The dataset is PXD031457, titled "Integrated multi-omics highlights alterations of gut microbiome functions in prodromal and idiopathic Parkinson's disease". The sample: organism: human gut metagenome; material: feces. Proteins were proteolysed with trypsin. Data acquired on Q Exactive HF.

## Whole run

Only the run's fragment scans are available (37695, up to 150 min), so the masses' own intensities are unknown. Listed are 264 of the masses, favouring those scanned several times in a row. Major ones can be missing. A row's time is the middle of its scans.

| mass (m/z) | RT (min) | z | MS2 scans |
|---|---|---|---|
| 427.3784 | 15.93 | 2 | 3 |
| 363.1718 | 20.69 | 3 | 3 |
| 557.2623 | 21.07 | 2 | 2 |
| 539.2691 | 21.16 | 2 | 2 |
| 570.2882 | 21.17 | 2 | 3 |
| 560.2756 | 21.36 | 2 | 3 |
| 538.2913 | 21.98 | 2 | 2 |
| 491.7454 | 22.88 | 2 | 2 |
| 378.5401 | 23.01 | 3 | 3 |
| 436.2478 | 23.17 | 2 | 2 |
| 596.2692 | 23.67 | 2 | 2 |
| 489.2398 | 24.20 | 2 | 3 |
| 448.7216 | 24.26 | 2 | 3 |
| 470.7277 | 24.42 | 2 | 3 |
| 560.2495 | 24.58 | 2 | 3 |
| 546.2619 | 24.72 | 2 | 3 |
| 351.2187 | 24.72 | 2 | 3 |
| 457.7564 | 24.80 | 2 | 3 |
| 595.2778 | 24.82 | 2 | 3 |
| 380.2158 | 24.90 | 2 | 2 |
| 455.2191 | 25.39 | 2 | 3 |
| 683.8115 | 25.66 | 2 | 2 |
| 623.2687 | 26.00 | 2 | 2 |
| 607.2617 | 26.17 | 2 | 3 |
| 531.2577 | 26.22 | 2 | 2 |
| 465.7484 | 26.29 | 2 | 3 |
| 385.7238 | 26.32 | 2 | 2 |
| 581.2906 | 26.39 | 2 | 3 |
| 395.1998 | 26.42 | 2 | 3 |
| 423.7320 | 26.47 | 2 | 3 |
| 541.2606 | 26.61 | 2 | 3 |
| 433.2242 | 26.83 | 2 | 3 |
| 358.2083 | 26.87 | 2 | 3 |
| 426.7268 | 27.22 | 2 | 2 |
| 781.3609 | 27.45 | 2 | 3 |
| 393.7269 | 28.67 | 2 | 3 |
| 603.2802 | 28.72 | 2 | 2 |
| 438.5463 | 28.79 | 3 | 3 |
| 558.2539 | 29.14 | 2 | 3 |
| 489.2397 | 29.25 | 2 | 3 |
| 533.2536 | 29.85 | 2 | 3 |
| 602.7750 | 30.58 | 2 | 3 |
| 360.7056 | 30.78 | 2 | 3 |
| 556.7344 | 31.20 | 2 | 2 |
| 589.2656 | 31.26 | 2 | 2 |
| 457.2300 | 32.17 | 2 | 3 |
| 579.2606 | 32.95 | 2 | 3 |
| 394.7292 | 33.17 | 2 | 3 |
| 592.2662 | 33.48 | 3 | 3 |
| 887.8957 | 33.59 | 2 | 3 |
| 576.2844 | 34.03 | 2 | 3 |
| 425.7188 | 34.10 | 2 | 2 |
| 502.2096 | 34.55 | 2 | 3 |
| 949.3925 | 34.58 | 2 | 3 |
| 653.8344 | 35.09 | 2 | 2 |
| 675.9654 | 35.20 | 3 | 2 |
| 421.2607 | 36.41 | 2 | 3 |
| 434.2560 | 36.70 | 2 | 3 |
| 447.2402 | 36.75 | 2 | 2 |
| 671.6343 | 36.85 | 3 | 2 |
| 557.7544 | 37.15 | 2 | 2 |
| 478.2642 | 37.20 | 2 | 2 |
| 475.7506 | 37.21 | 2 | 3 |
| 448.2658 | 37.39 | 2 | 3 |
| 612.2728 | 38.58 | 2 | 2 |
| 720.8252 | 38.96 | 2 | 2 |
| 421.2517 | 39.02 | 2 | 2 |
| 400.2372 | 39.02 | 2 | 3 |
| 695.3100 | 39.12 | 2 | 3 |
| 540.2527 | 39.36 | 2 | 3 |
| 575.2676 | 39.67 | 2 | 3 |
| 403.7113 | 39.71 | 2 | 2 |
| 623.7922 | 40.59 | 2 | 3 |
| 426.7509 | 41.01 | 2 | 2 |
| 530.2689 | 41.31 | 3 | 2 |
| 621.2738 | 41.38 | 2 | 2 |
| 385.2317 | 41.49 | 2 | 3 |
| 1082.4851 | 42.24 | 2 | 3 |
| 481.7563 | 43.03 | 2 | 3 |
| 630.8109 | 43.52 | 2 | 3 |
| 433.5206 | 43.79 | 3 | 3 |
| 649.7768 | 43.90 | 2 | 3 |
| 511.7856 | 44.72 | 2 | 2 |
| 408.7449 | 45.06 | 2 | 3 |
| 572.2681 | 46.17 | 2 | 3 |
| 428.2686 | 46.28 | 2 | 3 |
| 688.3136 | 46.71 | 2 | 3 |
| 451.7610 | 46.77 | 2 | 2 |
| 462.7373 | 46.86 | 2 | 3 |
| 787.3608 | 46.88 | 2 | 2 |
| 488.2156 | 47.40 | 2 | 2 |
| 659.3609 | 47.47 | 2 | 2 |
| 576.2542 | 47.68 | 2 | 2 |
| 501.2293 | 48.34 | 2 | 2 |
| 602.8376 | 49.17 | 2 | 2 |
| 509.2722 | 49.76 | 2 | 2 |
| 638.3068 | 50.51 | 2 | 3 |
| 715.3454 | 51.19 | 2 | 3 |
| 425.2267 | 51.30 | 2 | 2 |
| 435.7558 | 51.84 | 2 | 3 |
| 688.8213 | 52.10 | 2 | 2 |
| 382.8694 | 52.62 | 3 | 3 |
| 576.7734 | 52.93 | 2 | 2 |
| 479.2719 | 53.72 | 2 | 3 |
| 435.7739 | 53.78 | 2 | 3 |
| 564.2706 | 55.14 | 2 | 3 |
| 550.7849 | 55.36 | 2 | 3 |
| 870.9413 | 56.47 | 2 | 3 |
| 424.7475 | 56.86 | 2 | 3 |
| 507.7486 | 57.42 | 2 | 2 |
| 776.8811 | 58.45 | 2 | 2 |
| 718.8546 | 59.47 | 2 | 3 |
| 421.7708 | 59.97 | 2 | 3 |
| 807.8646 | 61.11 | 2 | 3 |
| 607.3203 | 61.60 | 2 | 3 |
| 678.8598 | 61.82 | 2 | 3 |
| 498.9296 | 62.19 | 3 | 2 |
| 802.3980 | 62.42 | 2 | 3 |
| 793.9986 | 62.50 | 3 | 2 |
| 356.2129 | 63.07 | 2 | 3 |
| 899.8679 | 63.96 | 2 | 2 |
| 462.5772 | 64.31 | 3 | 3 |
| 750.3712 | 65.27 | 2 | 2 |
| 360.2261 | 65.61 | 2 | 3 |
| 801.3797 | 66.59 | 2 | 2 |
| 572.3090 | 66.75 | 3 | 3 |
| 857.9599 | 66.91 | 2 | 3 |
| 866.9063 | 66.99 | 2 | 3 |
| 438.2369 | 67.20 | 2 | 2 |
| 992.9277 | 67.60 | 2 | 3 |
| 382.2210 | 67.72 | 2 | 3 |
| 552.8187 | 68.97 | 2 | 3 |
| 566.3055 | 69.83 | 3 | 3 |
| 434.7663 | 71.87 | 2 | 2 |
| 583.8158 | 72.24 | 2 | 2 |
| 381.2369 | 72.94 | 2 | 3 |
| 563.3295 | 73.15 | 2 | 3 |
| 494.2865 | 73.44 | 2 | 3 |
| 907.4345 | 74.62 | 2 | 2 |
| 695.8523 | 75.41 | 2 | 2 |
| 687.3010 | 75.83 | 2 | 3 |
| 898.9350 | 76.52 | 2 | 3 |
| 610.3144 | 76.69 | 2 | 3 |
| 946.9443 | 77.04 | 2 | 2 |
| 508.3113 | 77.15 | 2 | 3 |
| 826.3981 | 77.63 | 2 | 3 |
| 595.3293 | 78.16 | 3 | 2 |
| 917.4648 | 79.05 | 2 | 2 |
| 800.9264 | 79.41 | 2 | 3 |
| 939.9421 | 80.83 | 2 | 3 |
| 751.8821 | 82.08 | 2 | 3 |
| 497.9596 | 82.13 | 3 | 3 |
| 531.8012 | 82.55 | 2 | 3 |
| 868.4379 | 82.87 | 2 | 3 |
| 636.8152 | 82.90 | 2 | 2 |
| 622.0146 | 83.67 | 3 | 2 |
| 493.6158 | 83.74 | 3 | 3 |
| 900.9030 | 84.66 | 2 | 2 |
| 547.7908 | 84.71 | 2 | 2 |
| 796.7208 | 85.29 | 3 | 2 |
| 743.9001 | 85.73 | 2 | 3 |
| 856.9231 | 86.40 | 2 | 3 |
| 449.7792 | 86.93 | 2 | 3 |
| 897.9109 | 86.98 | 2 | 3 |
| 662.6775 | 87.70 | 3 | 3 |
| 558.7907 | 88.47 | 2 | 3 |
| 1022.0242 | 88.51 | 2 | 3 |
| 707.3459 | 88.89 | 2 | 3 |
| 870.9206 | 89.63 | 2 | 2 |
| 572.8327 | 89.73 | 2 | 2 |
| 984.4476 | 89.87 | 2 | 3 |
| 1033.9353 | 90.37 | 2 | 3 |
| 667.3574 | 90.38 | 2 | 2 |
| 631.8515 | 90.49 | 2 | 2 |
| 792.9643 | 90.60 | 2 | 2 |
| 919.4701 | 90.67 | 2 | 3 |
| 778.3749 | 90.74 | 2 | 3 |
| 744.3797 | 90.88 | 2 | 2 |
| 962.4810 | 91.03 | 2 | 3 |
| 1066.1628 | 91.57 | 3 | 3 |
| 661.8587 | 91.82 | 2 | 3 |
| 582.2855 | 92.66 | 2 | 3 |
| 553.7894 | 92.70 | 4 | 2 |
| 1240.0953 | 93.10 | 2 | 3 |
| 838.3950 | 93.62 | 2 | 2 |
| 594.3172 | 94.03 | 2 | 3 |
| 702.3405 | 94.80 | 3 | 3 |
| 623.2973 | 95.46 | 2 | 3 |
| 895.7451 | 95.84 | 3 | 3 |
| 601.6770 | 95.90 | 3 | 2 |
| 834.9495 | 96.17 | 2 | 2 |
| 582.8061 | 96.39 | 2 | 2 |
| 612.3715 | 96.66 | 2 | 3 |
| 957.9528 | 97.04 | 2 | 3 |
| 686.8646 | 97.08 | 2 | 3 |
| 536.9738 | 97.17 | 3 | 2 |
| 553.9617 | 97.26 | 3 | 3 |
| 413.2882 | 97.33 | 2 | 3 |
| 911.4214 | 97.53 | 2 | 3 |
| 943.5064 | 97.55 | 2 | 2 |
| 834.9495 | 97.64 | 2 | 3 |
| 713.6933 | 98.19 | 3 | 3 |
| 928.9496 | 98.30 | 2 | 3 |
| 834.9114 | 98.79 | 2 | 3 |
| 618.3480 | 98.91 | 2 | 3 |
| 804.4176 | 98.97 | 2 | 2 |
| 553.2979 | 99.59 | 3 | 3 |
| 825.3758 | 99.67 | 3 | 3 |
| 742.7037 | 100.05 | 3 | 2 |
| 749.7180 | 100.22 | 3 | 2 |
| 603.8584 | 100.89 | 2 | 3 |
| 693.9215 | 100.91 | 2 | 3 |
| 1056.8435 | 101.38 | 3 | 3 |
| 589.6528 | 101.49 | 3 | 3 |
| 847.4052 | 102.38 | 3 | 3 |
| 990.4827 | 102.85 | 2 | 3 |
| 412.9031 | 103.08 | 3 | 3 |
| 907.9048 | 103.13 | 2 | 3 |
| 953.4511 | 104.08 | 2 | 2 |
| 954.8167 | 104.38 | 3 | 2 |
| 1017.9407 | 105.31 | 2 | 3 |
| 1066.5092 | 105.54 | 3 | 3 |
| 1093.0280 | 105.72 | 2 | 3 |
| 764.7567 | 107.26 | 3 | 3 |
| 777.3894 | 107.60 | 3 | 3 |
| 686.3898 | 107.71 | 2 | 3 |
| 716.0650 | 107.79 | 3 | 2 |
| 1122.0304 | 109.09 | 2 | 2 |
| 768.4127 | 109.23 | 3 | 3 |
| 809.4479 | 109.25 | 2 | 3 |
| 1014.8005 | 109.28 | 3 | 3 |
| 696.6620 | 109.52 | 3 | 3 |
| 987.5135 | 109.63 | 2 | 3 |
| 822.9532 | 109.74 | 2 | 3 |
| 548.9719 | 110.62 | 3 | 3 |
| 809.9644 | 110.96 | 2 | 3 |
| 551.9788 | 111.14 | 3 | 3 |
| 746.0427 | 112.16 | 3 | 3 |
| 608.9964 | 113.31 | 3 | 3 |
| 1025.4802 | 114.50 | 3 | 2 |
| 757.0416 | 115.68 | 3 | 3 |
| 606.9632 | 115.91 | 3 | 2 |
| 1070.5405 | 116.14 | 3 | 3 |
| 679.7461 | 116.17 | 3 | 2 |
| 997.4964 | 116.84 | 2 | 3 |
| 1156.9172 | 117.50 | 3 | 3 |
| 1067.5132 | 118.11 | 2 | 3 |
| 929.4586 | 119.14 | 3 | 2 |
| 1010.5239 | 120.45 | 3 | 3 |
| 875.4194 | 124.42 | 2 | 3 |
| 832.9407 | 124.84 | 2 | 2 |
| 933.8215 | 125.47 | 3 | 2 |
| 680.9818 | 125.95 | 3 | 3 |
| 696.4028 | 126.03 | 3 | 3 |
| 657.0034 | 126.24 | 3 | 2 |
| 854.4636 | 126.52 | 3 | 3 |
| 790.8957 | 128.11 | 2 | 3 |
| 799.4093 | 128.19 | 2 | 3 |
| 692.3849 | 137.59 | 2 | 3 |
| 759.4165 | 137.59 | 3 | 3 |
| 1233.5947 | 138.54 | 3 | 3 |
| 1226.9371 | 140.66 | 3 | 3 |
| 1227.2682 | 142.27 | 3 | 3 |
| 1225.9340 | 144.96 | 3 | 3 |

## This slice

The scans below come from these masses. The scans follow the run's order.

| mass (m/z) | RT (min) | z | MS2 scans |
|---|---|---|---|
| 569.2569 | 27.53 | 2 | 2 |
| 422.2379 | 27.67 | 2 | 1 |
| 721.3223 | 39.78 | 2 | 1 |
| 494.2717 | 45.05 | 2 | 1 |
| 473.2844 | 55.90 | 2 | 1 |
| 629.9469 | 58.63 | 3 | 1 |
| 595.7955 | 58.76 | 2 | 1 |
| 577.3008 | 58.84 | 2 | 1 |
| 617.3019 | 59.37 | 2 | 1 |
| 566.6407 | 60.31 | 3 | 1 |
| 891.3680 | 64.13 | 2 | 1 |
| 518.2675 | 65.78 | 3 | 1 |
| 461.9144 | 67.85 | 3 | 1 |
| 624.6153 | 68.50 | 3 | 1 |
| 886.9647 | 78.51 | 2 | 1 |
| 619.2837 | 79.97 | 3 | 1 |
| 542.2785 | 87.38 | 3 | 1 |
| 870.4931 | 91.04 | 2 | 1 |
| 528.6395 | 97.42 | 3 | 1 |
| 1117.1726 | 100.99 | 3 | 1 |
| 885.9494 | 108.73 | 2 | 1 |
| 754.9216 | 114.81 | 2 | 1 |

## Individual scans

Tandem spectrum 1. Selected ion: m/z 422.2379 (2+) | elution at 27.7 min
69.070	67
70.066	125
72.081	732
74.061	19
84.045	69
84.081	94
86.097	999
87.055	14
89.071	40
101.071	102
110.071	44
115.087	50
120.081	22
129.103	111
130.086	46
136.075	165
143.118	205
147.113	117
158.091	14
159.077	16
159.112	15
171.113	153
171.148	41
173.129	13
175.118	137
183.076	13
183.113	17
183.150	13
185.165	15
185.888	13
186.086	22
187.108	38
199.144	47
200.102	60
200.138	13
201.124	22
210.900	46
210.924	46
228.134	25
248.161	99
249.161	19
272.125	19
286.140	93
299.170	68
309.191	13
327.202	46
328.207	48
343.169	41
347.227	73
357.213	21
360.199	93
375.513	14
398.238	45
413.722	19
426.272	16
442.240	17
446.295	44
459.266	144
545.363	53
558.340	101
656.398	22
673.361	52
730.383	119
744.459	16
Annotation: 175.118 (y1) | 360.199 (y3) | 459.266 (y4) | 558.340 (y5) | 673.361 (y6) | 730.383 (y7) | 171.113 (b2) | 286.140 (b3) | 158.091 (y1-NH3) | 343.169 (y3-NH3) | 442.240 (y4-NH3) | 143.118 (a2) | 413.722 (precursor-NH3++) | 171.148 (internal VV-CO) | 186.086 (internal GQ) | 199.144 (internal VV) | 272.125 (internal GDV) | 72.081 (Imm-V) | 84.045 (Imm-Q-NH3) | 86.097 (Imm-L/I) | 101.071 (Imm-Q)
Rank 1: IGDVVGQR - 99%

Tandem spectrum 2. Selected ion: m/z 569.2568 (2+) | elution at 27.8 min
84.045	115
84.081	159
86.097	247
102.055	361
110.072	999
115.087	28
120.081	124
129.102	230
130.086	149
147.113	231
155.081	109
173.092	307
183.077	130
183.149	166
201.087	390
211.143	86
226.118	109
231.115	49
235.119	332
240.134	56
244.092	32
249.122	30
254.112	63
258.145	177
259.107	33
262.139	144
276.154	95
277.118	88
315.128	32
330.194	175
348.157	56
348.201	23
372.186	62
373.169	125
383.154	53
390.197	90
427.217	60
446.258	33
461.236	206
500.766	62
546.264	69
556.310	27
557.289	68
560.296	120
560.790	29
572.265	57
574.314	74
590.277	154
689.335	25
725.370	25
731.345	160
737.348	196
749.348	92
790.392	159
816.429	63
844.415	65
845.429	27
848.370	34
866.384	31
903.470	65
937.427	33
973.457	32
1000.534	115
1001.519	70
Annotation: 147.113 (y1) | 262.139 (y2) | 390.197 (y3) | 461.236 (y4) | 590.277 (y5) | 737.348 (y6) | 866.384 (y7) | 937.427 (y8) | 201.087 (b2) | 129.102 (y1-H2O) | 130.086 (y1-NH3) | 372.186 (y3-H2O) | 373.169 (y3-NH3) | 572.265 (y5-H2O) | 848.370 (y7-H2O) | 183.077 (b2-H2O) | 254.112 (b3-H2O) | 383.154 (b4-H2O) | 102.055 (a1) | 173.092 (a2) | 315.128 (internal AQD) | 348.157 (internal AEF) | 84.045 (Imm-E-H2O) | 84.081 (Imm-K-NH3) | 120.081 (Imm-F)
Rank 1: EAAEFEAQDK - 99%

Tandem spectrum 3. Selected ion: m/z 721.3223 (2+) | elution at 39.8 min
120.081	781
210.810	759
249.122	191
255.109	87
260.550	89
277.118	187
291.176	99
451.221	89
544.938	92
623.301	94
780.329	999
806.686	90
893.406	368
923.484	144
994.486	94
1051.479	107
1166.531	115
Annotation: 780.329 (y7) | 893.406 (y8) | 1051.479 (y10) | 277.118 (b2) | 249.122 (a2) | 120.081 (Imm-F)
Rank 1: FENGTIGSC[+57.0215]EATR - 90%

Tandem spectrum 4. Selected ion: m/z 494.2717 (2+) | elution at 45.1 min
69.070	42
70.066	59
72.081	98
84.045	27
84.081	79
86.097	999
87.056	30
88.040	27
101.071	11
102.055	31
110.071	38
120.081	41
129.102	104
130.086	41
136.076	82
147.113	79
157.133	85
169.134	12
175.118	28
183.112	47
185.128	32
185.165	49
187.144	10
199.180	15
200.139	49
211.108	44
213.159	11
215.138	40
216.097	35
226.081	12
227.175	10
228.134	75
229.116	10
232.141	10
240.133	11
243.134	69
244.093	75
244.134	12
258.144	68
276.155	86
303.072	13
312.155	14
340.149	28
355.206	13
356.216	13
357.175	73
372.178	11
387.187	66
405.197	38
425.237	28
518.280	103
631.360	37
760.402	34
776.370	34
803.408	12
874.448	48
Annotation: 147.113 (y1) | 276.155 (y2) | 405.197 (y3) | 518.280 (y4) | 631.360 (y5) | 760.402 (y6) | 874.448 (y7) | 228.134 (b2) | 357.175 (b3) | 129.102 (y1-H2O) | 130.086 (y1-NH3) | 258.144 (y2-H2O) | 387.187 (y3-H2O) | 211.108 (b2-NH3) | 340.149 (b3-NH3) | 200.139 (a2) | 199.180 (internal IL-CO) | 215.138 (internal EI-CO) | 216.097 (internal NE-CO) | 226.081 (internal NE-H2O) | 227.175 (internal IL) | 243.134 (internal EI) | 244.093 (internal NE) | 356.216 (internal EIL) | 372.178 (internal LEE) | 84.045 (Imm-E-H2O) | 84.081 (Imm-K-NH3) | 86.097 (Imm-L/I) | 87.056 (Imm-N) | 102.055 (Imm-E)
Rank 1: INEILEEK - 95%

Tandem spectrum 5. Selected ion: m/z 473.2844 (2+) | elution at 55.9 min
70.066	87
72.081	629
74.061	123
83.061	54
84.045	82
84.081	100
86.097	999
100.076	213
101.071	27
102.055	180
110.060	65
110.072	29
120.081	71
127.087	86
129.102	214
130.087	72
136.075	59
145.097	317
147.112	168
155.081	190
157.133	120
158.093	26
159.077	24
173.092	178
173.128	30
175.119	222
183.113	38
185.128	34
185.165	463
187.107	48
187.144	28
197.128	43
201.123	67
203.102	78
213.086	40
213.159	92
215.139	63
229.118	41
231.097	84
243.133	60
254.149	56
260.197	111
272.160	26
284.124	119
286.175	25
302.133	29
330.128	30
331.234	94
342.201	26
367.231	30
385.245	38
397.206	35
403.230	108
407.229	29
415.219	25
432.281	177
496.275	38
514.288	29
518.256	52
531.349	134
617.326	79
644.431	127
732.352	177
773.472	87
Annotation: 147.112 (y1) | 260.197 (y2) | 331.234 (y3) | 432.281 (y4) | 531.349 (y5) | 644.431 (y6) | 773.472 (y7) | 173.092 (b2) | 302.133 (b3) | 415.219 (b4) | 514.288 (b5) | 129.102 (y1-H2O) | 130.087 (y1-NH3) | 155.081 (b2-H2O) | 284.124 (b3-H2O) | 397.206 (b4-H2O) | 496.275 (b5-H2O) | 145.097 (a2) | 157.133 (internal AL-CO) | 173.128 (internal VT-CO) | 183.113 (internal VT-H2O) | 185.128 (internal AL) | 185.165 (internal LV-CO) | 201.123 (internal VT) | 203.102 (internal TE-CO) | 213.086 (internal TE-H2O) | 213.159 (internal LV) | 215.139 (internal EL-CO) | 231.097 (internal TE) | 243.133 (internal EL) | 254.149 (internal VTA-H2O) | 272.160 (internal VTA) | 286.175 (internal TAL) | 342.201 (internal ELV) | 385.245 (internal LVTA) | 72.081 (Imm-V) | 74.061 (Imm-T) | 84.045 (Imm-E-H2O) | 84.081 (Imm-K-NH3) | 86.097 (Imm-L/I) | 102.055 (Imm-E)
Rank 1: ATELVTALK - 99%

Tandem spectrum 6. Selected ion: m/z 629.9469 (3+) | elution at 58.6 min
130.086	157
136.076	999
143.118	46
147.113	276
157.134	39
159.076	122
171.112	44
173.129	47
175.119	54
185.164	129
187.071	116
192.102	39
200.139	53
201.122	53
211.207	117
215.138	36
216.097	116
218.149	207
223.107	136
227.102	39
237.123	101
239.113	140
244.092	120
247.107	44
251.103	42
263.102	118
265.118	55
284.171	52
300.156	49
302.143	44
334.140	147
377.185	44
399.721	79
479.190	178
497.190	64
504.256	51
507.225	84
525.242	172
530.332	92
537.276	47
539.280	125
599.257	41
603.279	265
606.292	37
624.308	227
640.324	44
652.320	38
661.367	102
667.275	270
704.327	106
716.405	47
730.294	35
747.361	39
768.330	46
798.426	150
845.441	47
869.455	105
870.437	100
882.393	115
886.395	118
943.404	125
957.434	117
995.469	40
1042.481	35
Annotation: 147.113 (y1) | 667.275 (y5) | 334.140 (y5++) | 768.330 (y6) | 239.113 (b2) | 525.242 (b5) | 624.308 (b6) | 886.395 (b8) | 957.434 (b9) | 130.086 (y1-NH3) | 603.279 (y5-CH4SO) | 302.143 (y5-CH4SO++) | 704.327 (y6-CH4SO) | 507.225 (b5-H2O) | 606.292 (b6-H2O) | 377.185 (b7-H2O++) | 143.118 (internal AV-CO) | 159.076 (internal DA-CO) | 171.112 (internal AV) | 187.071 (internal DA) | 216.097 (internal NT) | 227.102 (internal PE) | 237.123 (internal YT-CO) | 247.107 (internal YT-H2O) | 263.102 (internal FD) | 265.118 (internal YT) | 136.076 (Imm-Y)
Rank 1: THNTAVFDAYTPEM[+15.9949]M[+15.9949]K - 99%

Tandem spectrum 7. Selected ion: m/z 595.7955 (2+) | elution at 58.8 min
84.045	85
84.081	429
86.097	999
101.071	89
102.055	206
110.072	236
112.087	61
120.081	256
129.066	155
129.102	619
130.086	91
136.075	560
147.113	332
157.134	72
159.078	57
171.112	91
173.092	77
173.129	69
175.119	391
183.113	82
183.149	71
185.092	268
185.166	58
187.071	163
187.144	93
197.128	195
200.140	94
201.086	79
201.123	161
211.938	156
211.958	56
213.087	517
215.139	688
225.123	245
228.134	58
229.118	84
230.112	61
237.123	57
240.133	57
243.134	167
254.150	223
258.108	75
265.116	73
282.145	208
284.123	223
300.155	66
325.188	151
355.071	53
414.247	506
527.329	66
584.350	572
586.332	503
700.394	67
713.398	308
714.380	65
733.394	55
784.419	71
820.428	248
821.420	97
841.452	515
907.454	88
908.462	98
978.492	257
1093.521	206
Annotation: 175.119 (y1) | 586.332 (y6) | 733.394 (y7) | 820.428 (y8) | 907.454 (y9) | 978.492 (y10) | 1093.521 (y11) | 213.087 (b2) | 284.123 (b3) | 185.092 (a2) | 228.134 (internal GGL) | 86.097 (Imm-L/I) | 112.087 (Imm-R-NH3) | 120.081 (Imm-F) | 908.462 (y9 isotope)
Rank 1: PDASSFPSGGLR - 85%; PDASSFPSGGIR - 10%

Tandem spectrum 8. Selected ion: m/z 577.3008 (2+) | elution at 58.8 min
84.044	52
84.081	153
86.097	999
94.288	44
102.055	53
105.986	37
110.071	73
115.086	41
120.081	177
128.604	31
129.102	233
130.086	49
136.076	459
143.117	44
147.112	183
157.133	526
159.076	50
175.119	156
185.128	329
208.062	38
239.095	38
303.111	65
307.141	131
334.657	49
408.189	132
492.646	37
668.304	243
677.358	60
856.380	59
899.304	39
Annotation: 147.112 (y1) | 307.141 (y2) | 408.189 (y3) | 668.304 (y5) | 334.657 (y5++) | 856.380 (y7) | 185.128 (b2) | 129.102 (y1-H2O) | 130.086 (y1-NH3) | 157.133 (a2) | 84.081 (Imm-K-NH3) | 86.097 (Imm-L/I) | 136.076 (Imm-Y)
Rank 1: ALLSTPYTC[+57.0215]K - 99%

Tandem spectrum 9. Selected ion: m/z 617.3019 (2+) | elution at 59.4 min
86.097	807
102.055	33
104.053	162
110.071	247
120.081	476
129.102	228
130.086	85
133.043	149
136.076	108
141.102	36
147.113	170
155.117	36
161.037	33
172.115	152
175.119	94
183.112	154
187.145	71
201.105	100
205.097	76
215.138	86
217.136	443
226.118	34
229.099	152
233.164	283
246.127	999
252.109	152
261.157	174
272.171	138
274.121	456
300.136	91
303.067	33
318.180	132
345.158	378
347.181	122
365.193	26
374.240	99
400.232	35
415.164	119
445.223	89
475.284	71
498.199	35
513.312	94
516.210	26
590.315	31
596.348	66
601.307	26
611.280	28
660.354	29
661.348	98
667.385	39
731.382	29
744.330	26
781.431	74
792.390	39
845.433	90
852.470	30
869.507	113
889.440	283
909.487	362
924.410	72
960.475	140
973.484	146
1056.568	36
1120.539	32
Annotation: 147.113 (y1) | 261.157 (y2) | 374.240 (y3) | 475.284 (y4) | 590.315 (y5) | 661.348 (y6) | 792.390 (y7) | 889.440 (y8) | 445.223 (y8++) | 960.475 (y9) | 274.121 (b2) | 345.158 (b3) | 129.102 (y1-H2O) | 130.086 (y1-NH3) | 133.043 (a1) | 246.127 (a2) | 187.145 (internal TL-CO) | 201.105 (internal PM-CO) | 215.138 (internal TL) | 229.099 (internal PM) | 300.136 (internal APM) | 415.164 (internal PMAD) | 516.210 (internal PMADT) | 86.097 (Imm-L/I) | 104.053 (Imm-M)
Rank 1: C[+57.0215]LAPMADTLNK - 99%

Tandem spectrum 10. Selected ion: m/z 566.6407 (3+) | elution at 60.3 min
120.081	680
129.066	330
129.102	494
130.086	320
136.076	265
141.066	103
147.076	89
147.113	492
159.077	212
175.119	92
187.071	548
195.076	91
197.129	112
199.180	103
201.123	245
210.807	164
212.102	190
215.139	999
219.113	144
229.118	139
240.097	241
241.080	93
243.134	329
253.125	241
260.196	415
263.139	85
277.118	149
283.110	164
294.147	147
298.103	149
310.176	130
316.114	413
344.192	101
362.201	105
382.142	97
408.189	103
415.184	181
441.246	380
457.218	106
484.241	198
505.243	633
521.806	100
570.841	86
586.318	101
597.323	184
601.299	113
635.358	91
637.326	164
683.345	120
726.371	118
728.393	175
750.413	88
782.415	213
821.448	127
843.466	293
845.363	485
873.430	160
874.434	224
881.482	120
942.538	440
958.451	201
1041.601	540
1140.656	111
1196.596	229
Annotation: 147.113 (y1) | 260.196 (y2) | 586.318 (y5) | 843.466 (y7) | 942.538 (y8) | 1041.601 (y9) | 570.841 (y10++) | 635.358 (y11++) | 728.393 (y13++) | 243.134 (b2) | 129.102 (y1-H2O) | 130.086 (y1-NH3) | 215.139 (a2) | 298.103 (internal EGE-H2O) | 316.114 (internal EGE) | 415.184 (internal GEEV)
Rank 1: LEGEEVVVTRPNDLK - 99%

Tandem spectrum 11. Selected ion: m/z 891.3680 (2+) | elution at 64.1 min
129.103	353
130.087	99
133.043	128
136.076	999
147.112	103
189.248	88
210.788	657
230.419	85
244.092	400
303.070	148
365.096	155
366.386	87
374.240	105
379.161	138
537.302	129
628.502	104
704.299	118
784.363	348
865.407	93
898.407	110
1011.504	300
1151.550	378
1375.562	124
Annotation: 147.112 (y1) | 374.240 (y3) | 537.302 (y4) | 784.363 (y6) | 898.407 (y7) | 1011.504 (y8) | 1375.562 (y11) | 244.092 (b3) | 129.103 (y1-H2O) | 130.087 (y1-NH3) | 1151.550 (y10-CH4SO) | 365.096 (internal C[+57.0215]GM[+15.9949]) | 133.043 (Imm-C(cam)) | 136.076 (Imm-Y)
Rank 1: GDAYC[+57.0215]GM[+15.9949]LNC[+57.0215]SYNLK - 99%

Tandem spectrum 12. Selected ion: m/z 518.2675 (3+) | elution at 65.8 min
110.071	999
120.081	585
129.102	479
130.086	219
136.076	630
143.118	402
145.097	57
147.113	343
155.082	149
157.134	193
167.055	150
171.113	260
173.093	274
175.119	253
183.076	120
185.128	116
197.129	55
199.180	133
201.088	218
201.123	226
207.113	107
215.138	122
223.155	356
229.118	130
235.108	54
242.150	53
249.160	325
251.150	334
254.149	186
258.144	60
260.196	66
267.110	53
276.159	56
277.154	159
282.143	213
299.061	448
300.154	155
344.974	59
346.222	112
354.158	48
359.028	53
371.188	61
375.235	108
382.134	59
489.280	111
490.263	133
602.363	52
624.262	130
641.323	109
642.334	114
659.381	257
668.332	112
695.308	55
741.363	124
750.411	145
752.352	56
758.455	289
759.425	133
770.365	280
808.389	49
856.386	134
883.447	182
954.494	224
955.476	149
Annotation: 175.119 (y1) | 375.235 (y3) | 490.263 (y4) | 741.363 (y6) | 371.188 (y6++) | 856.386 (y7) | 251.150 (b2) | 346.222 (b3-H2O) | 223.155 (a2) | 110.071 (Imm-H) | 120.081 (Imm-F)
Rank 1: HLLSFVDNHDVTR - 99%

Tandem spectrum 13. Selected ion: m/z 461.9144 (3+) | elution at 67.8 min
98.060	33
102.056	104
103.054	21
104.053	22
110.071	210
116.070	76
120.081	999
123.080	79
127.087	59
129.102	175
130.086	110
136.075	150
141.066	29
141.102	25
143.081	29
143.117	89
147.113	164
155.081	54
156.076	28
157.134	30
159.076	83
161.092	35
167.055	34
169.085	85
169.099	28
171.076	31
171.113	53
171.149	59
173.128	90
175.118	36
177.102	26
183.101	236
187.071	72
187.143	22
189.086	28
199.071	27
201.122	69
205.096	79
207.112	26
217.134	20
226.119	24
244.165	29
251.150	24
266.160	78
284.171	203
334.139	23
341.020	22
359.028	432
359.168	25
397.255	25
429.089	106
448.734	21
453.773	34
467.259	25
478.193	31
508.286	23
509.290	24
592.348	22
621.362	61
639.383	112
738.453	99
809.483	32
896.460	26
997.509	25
Annotation: 147.113 (y1) | 284.171 (y2) | 397.255 (y3) | 639.383 (y5) | 738.453 (y6) | 809.483 (y7) | 453.773 (y8++) | 205.096 (b2) | 334.139 (b3) | 478.193 (b5) | 129.102 (y1-H2O) | 130.086 (y1-NH3) | 266.160 (y2-H2O) | 621.362 (y5-H2O) | 177.102 (a2) | 127.087 (internal GP-CO) | 141.102 (internal PA-CO) | 143.117 (internal AV-CO) | 155.081 (internal GP) | 159.076 (internal GE-CO) | 169.099 (internal PA) | 171.113 (internal AV) | 187.071 (internal GE) | 226.119 (internal GPA) | 251.150 (internal IH) | 102.056 (Imm-E) | 110.071 (Imm-H) | 120.081 (Imm-F)
Rank 1: FGESGPAVELIHK - 99%

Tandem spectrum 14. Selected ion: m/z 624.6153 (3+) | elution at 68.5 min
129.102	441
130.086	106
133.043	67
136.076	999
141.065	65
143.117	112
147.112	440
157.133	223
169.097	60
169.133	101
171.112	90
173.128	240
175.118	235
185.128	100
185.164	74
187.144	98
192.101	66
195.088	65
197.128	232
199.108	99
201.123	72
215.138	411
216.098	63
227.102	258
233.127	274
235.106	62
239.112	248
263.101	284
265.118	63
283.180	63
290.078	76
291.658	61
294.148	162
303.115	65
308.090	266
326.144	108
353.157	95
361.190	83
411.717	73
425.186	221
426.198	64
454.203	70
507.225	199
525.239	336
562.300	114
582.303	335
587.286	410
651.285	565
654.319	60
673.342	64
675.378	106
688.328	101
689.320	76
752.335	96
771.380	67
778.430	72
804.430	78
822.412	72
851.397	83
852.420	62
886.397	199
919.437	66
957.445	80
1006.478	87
Relative to scan 6, the neutral mass is about 15.99 Da lighter. Shared peaks include scan 6's b2, b5, b8, b9 and y1. Shifted by that mass, divided by the ion's charge: scan 6's y5 to 651.285, y5++ to 326.144, y6 to 752.335.
Annotation: 147.112 (y1) | 294.148 (y2) | 425.186 (y3) | 651.285 (y5) | 326.144 (y5++) | 752.335 (y6) | 239.112 (b2) | 353.157 (b3) | 454.203 (b4) | 525.239 (b5) | 771.380 (b7) | 886.397 (b8) | 957.445 (b9) | 129.102 (y1-H2O) | 130.086 (y1-NH3) | 361.190 (y3-CH4SO) | 587.286 (y5-CH4SO) | 688.328 (y6-CH4SO) | 851.397 (y7-CH4SO) | 507.225 (b5-H2O) | 136.076 (Imm-Y)
Rank 1: THNTAVFDAYTPEMM[+15.9949]K - 95%

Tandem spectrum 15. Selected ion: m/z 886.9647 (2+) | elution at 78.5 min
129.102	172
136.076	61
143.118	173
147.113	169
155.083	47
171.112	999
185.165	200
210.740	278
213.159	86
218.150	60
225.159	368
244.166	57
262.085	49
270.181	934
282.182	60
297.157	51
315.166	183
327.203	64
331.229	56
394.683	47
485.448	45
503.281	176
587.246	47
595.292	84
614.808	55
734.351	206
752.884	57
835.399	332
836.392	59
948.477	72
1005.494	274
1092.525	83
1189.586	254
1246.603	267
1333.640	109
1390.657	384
Annotation: 147.113 (y1) | 218.150 (y2) | 331.229 (y3) | 503.281 (y5) | 734.351 (y7) | 835.399 (y8) | 948.477 (y9) | 1005.494 (y10) | 1092.525 (y11) | 1189.586 (y12) | 595.292 (y12++) | 1246.603 (y13) | 1333.640 (y14) | 1390.657 (y15) | 171.112 (b2) | 270.181 (b3) | 129.102 (y1-H2O) | 614.808 (y13-H2O++) | 143.118 (a2) | 185.165 (internal VI-CO) | 213.159 (internal VI) | 262.085 (internal TC[+57.0215]) | 315.166 (internal IGSG)
Rank 1: VAVIGSGPSGLTC[+57.0215]AGDLAK - 99%

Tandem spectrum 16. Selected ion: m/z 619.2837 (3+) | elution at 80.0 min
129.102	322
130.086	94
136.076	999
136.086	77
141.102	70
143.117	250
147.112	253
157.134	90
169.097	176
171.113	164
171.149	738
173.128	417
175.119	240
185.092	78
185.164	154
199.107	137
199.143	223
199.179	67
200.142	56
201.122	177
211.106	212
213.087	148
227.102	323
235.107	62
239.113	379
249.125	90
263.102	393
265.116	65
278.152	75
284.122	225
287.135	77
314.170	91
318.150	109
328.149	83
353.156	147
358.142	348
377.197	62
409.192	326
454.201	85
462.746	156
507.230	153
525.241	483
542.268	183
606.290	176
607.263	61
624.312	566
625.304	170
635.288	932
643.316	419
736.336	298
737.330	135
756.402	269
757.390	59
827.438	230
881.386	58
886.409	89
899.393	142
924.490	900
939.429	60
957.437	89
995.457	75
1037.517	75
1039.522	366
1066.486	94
Compared with scan 14, the neutral mass is about 15.99 Da lighter. Shared peaks include that scan's b2, b3, b4, b5, b8, b9 and y1. Shifted by that mass, divided by the ion's charge: that scan's y2 to 278.152, y3 to 409.192, y5 to 635.288, y5++ to 318.150, y6 to 736.336.
Annotation: 147.112 (y1) | 278.152 (y2) | 409.192 (y3) | 635.288 (y5) | 318.150 (y5++) | 736.336 (y6) | 899.393 (y7) | 239.113 (b2) | 353.156 (b3) | 454.201 (b4) | 525.241 (b5) | 624.312 (b6) | 886.409 (b8) | 957.437 (b9) | 129.102 (y1-H2O) | 130.086 (y1-NH3) | 881.386 (y7-H2O) | 507.230 (b5-H2O) | 606.290 (b6-H2O) | 939.429 (b9-H2O) | 287.135 (internal NTA) | 328.149 (internal TPE) | 358.142 (internal PEM) | 136.076 (Imm-Y)
Rank 1: THNTAVFDAYTPEMMK - 99%

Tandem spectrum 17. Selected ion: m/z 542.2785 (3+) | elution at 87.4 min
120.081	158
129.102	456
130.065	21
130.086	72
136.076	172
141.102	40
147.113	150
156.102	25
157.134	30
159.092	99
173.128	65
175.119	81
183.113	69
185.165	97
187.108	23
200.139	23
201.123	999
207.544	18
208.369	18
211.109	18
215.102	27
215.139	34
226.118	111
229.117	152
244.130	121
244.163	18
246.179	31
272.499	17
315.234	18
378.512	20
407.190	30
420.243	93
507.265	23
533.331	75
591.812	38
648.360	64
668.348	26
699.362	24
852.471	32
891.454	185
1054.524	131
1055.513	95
Annotation: 147.113 (y1) | 246.179 (y2) | 420.243 (y4) | 533.331 (y5) | 648.360 (y6) | 891.454 (y8) | 1054.524 (y9) | 591.812 (y10++) | 229.117 (b2) | 129.102 (y1-H2O) | 130.086 (y1-NH3) | 211.109 (b2-H2O) | 201.123 (a2) | 187.108 (internal SV) | 215.102 (internal VD) | 244.130 (internal DK) | 407.190 (internal DKY) | 136.076 (Imm-Y) | 159.092 (Imm-W)
Rank 1: DLVDKYGWDISSVK - 99%

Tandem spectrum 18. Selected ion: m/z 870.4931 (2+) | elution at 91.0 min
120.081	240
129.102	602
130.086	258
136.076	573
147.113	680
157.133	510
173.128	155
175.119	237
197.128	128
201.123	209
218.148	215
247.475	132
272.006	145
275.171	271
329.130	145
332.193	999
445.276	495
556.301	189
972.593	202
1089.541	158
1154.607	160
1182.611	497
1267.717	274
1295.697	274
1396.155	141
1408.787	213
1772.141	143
Annotation: 147.113 (y1) | 218.148 (y2) | 275.171 (y3) | 332.193 (y4) | 445.276 (y5) | 972.593 (y10) | 556.301 (b10++) | 1182.611 (b11) | 1295.697 (b12) | 1408.787 (b13) | 129.102 (y1-H2O) | 130.086 (y1-NH3) | 201.123 (y2-NH3) | 157.133 (a2) | 1267.717 (a12) | 120.081 (Imm-F)
Rank 1: ALSNPERPFVAILGGAK - 99%

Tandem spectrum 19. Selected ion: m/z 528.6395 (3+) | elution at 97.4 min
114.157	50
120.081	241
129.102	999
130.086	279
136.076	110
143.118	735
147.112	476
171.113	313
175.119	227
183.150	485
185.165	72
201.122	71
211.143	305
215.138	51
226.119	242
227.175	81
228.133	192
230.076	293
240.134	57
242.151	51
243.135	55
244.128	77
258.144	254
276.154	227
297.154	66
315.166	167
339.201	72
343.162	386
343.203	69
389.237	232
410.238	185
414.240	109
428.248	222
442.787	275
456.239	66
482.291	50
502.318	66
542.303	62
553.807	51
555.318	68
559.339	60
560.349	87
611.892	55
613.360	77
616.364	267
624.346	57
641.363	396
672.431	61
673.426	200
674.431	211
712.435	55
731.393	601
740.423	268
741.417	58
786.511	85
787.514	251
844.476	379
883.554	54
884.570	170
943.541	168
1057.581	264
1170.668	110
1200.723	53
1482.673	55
Annotation: 147.112 (y1) | 276.154 (y2) | 389.237 (y3) | 502.318 (y4) | 616.364 (y5) | 731.393 (y6) | 844.476 (y7) | 943.541 (y8) | 1057.581 (y9) | 1170.668 (y10) | 171.113 (b2) | 414.240 (b4) | 641.363 (b6) | 740.423 (b7) | 129.102 (y1-H2O) | 130.086 (y1-NH3) | 143.118 (a2) | 258.144 (a3) | 613.360 (a6) | 712.435 (a7) | 215.138 (internal LE-CO) | 227.175 (internal LL) | 228.133 (internal LN) | 230.076 (internal DN) | 243.135 (internal LE) | 244.128 (internal DK) | 315.166 (internal ADK) | 343.162 (internal IDN) | 428.248 (internal ADKL)
Rank 1: VADKLNVIDNLLEK - 99%

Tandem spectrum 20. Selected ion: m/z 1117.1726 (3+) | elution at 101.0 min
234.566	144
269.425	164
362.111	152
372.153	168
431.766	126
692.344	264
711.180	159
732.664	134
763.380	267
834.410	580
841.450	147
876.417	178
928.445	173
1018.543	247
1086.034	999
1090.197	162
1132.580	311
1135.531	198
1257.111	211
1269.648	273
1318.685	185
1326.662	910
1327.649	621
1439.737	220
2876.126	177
Annotation: 692.344 (y6) | 763.380 (y7) | 834.410 (y8) | 1018.543 (y10) | 1132.580 (y11) | 1269.648 (y12) | 1326.662 (y13) | 1439.737 (y14) | 928.445 (y18++) | 1086.034 (y21++) | 1257.111 (y24++) | 876.417 (y17-NH3++) | 372.153 (b3-H2O)
Rank 1: ELM[+15.9949]NGC[+57.0215]DNLDPAFSEEAIGHNALAAGFQGQR selected as M+1 - 90%

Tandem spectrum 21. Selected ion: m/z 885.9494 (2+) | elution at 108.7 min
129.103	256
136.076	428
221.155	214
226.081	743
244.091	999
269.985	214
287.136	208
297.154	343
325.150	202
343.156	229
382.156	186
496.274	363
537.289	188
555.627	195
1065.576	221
Annotation: 496.274 (y4) | 1065.576 (y10) | 244.091 (b2) | 343.156 (b3) | 129.103 (y1-H2O) | 226.081 (b2-H2O) | 325.150 (b3-H2O) | 287.136 (internal TNA)
Rank 1: ENVFSEGITNAITFTK - 90%

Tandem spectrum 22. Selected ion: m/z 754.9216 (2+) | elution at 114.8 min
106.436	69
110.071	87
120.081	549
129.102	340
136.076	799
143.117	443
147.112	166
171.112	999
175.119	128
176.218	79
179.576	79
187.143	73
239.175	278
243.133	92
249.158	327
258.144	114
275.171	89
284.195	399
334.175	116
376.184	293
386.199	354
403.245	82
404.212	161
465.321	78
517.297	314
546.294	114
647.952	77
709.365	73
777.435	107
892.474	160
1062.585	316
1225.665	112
Annotation: 147.112 (y1) | 404.212 (y3) | 517.297 (y4) | 892.474 (y7) | 1062.585 (y9) | 171.112 (b2) | 284.195 (b3) | 129.102 (y1-H2O) | 258.144 (y2-H2O) | 386.199 (y3-H2O) | 143.117 (a2) | 334.175 (internal LYG) | 376.184 (internal IDF) | 120.081 (Imm-F) | 136.076 (Imm-Y)
Rank 1: VALYGIDFLIQEK - 99%

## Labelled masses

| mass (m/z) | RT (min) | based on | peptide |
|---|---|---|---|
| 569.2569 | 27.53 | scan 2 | EAAEFEAQDK |
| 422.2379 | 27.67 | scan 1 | IGDVVGQR |
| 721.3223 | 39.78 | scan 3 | FENGTIGSC[+57.0215]EATR |
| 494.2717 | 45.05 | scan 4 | INEILEEK |
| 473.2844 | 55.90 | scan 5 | ATELVTALK |
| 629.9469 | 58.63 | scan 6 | THNTAVFDAYTPEM[+15.9949]M[+15.9949]K |
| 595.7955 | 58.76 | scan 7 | PDASSFPSGGLR |
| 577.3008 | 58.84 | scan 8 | ALLSTPYTC[+57.0215]K |
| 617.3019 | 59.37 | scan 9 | C[+57.0215]LAPMADTLNK |
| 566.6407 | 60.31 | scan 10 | LEGEEVVVTRPNDLK |
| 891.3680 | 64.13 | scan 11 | GDAYC[+57.0215]GM[+15.9949]LNC[+57.0215]SYNLK |
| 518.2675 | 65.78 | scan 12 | HLLSFVDNHDVTR |
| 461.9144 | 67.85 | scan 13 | FGESGPAVELIHK |
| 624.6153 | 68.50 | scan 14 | THNTAVFDAYTPEMM[+15.9949]K |
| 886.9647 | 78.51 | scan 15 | VAVIGSGPSGLTC[+57.0215]AGDLAK |
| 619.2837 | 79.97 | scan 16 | THNTAVFDAYTPEMMK |
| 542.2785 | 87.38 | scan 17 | DLVDKYGWDISSVK |
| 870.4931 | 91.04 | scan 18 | ALSNPERPFVAILGGAK |
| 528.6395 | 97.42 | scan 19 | VADKLNVIDNLLEK |
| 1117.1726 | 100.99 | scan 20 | ELM[+15.9949]NGC[+57.0215]DNLDPAFSEEAIGHNALAAGFQGQR selected as M+1 |
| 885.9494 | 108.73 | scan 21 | ENVFSEGITNAITFTK |
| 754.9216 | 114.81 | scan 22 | VALYGIDFLIQEK |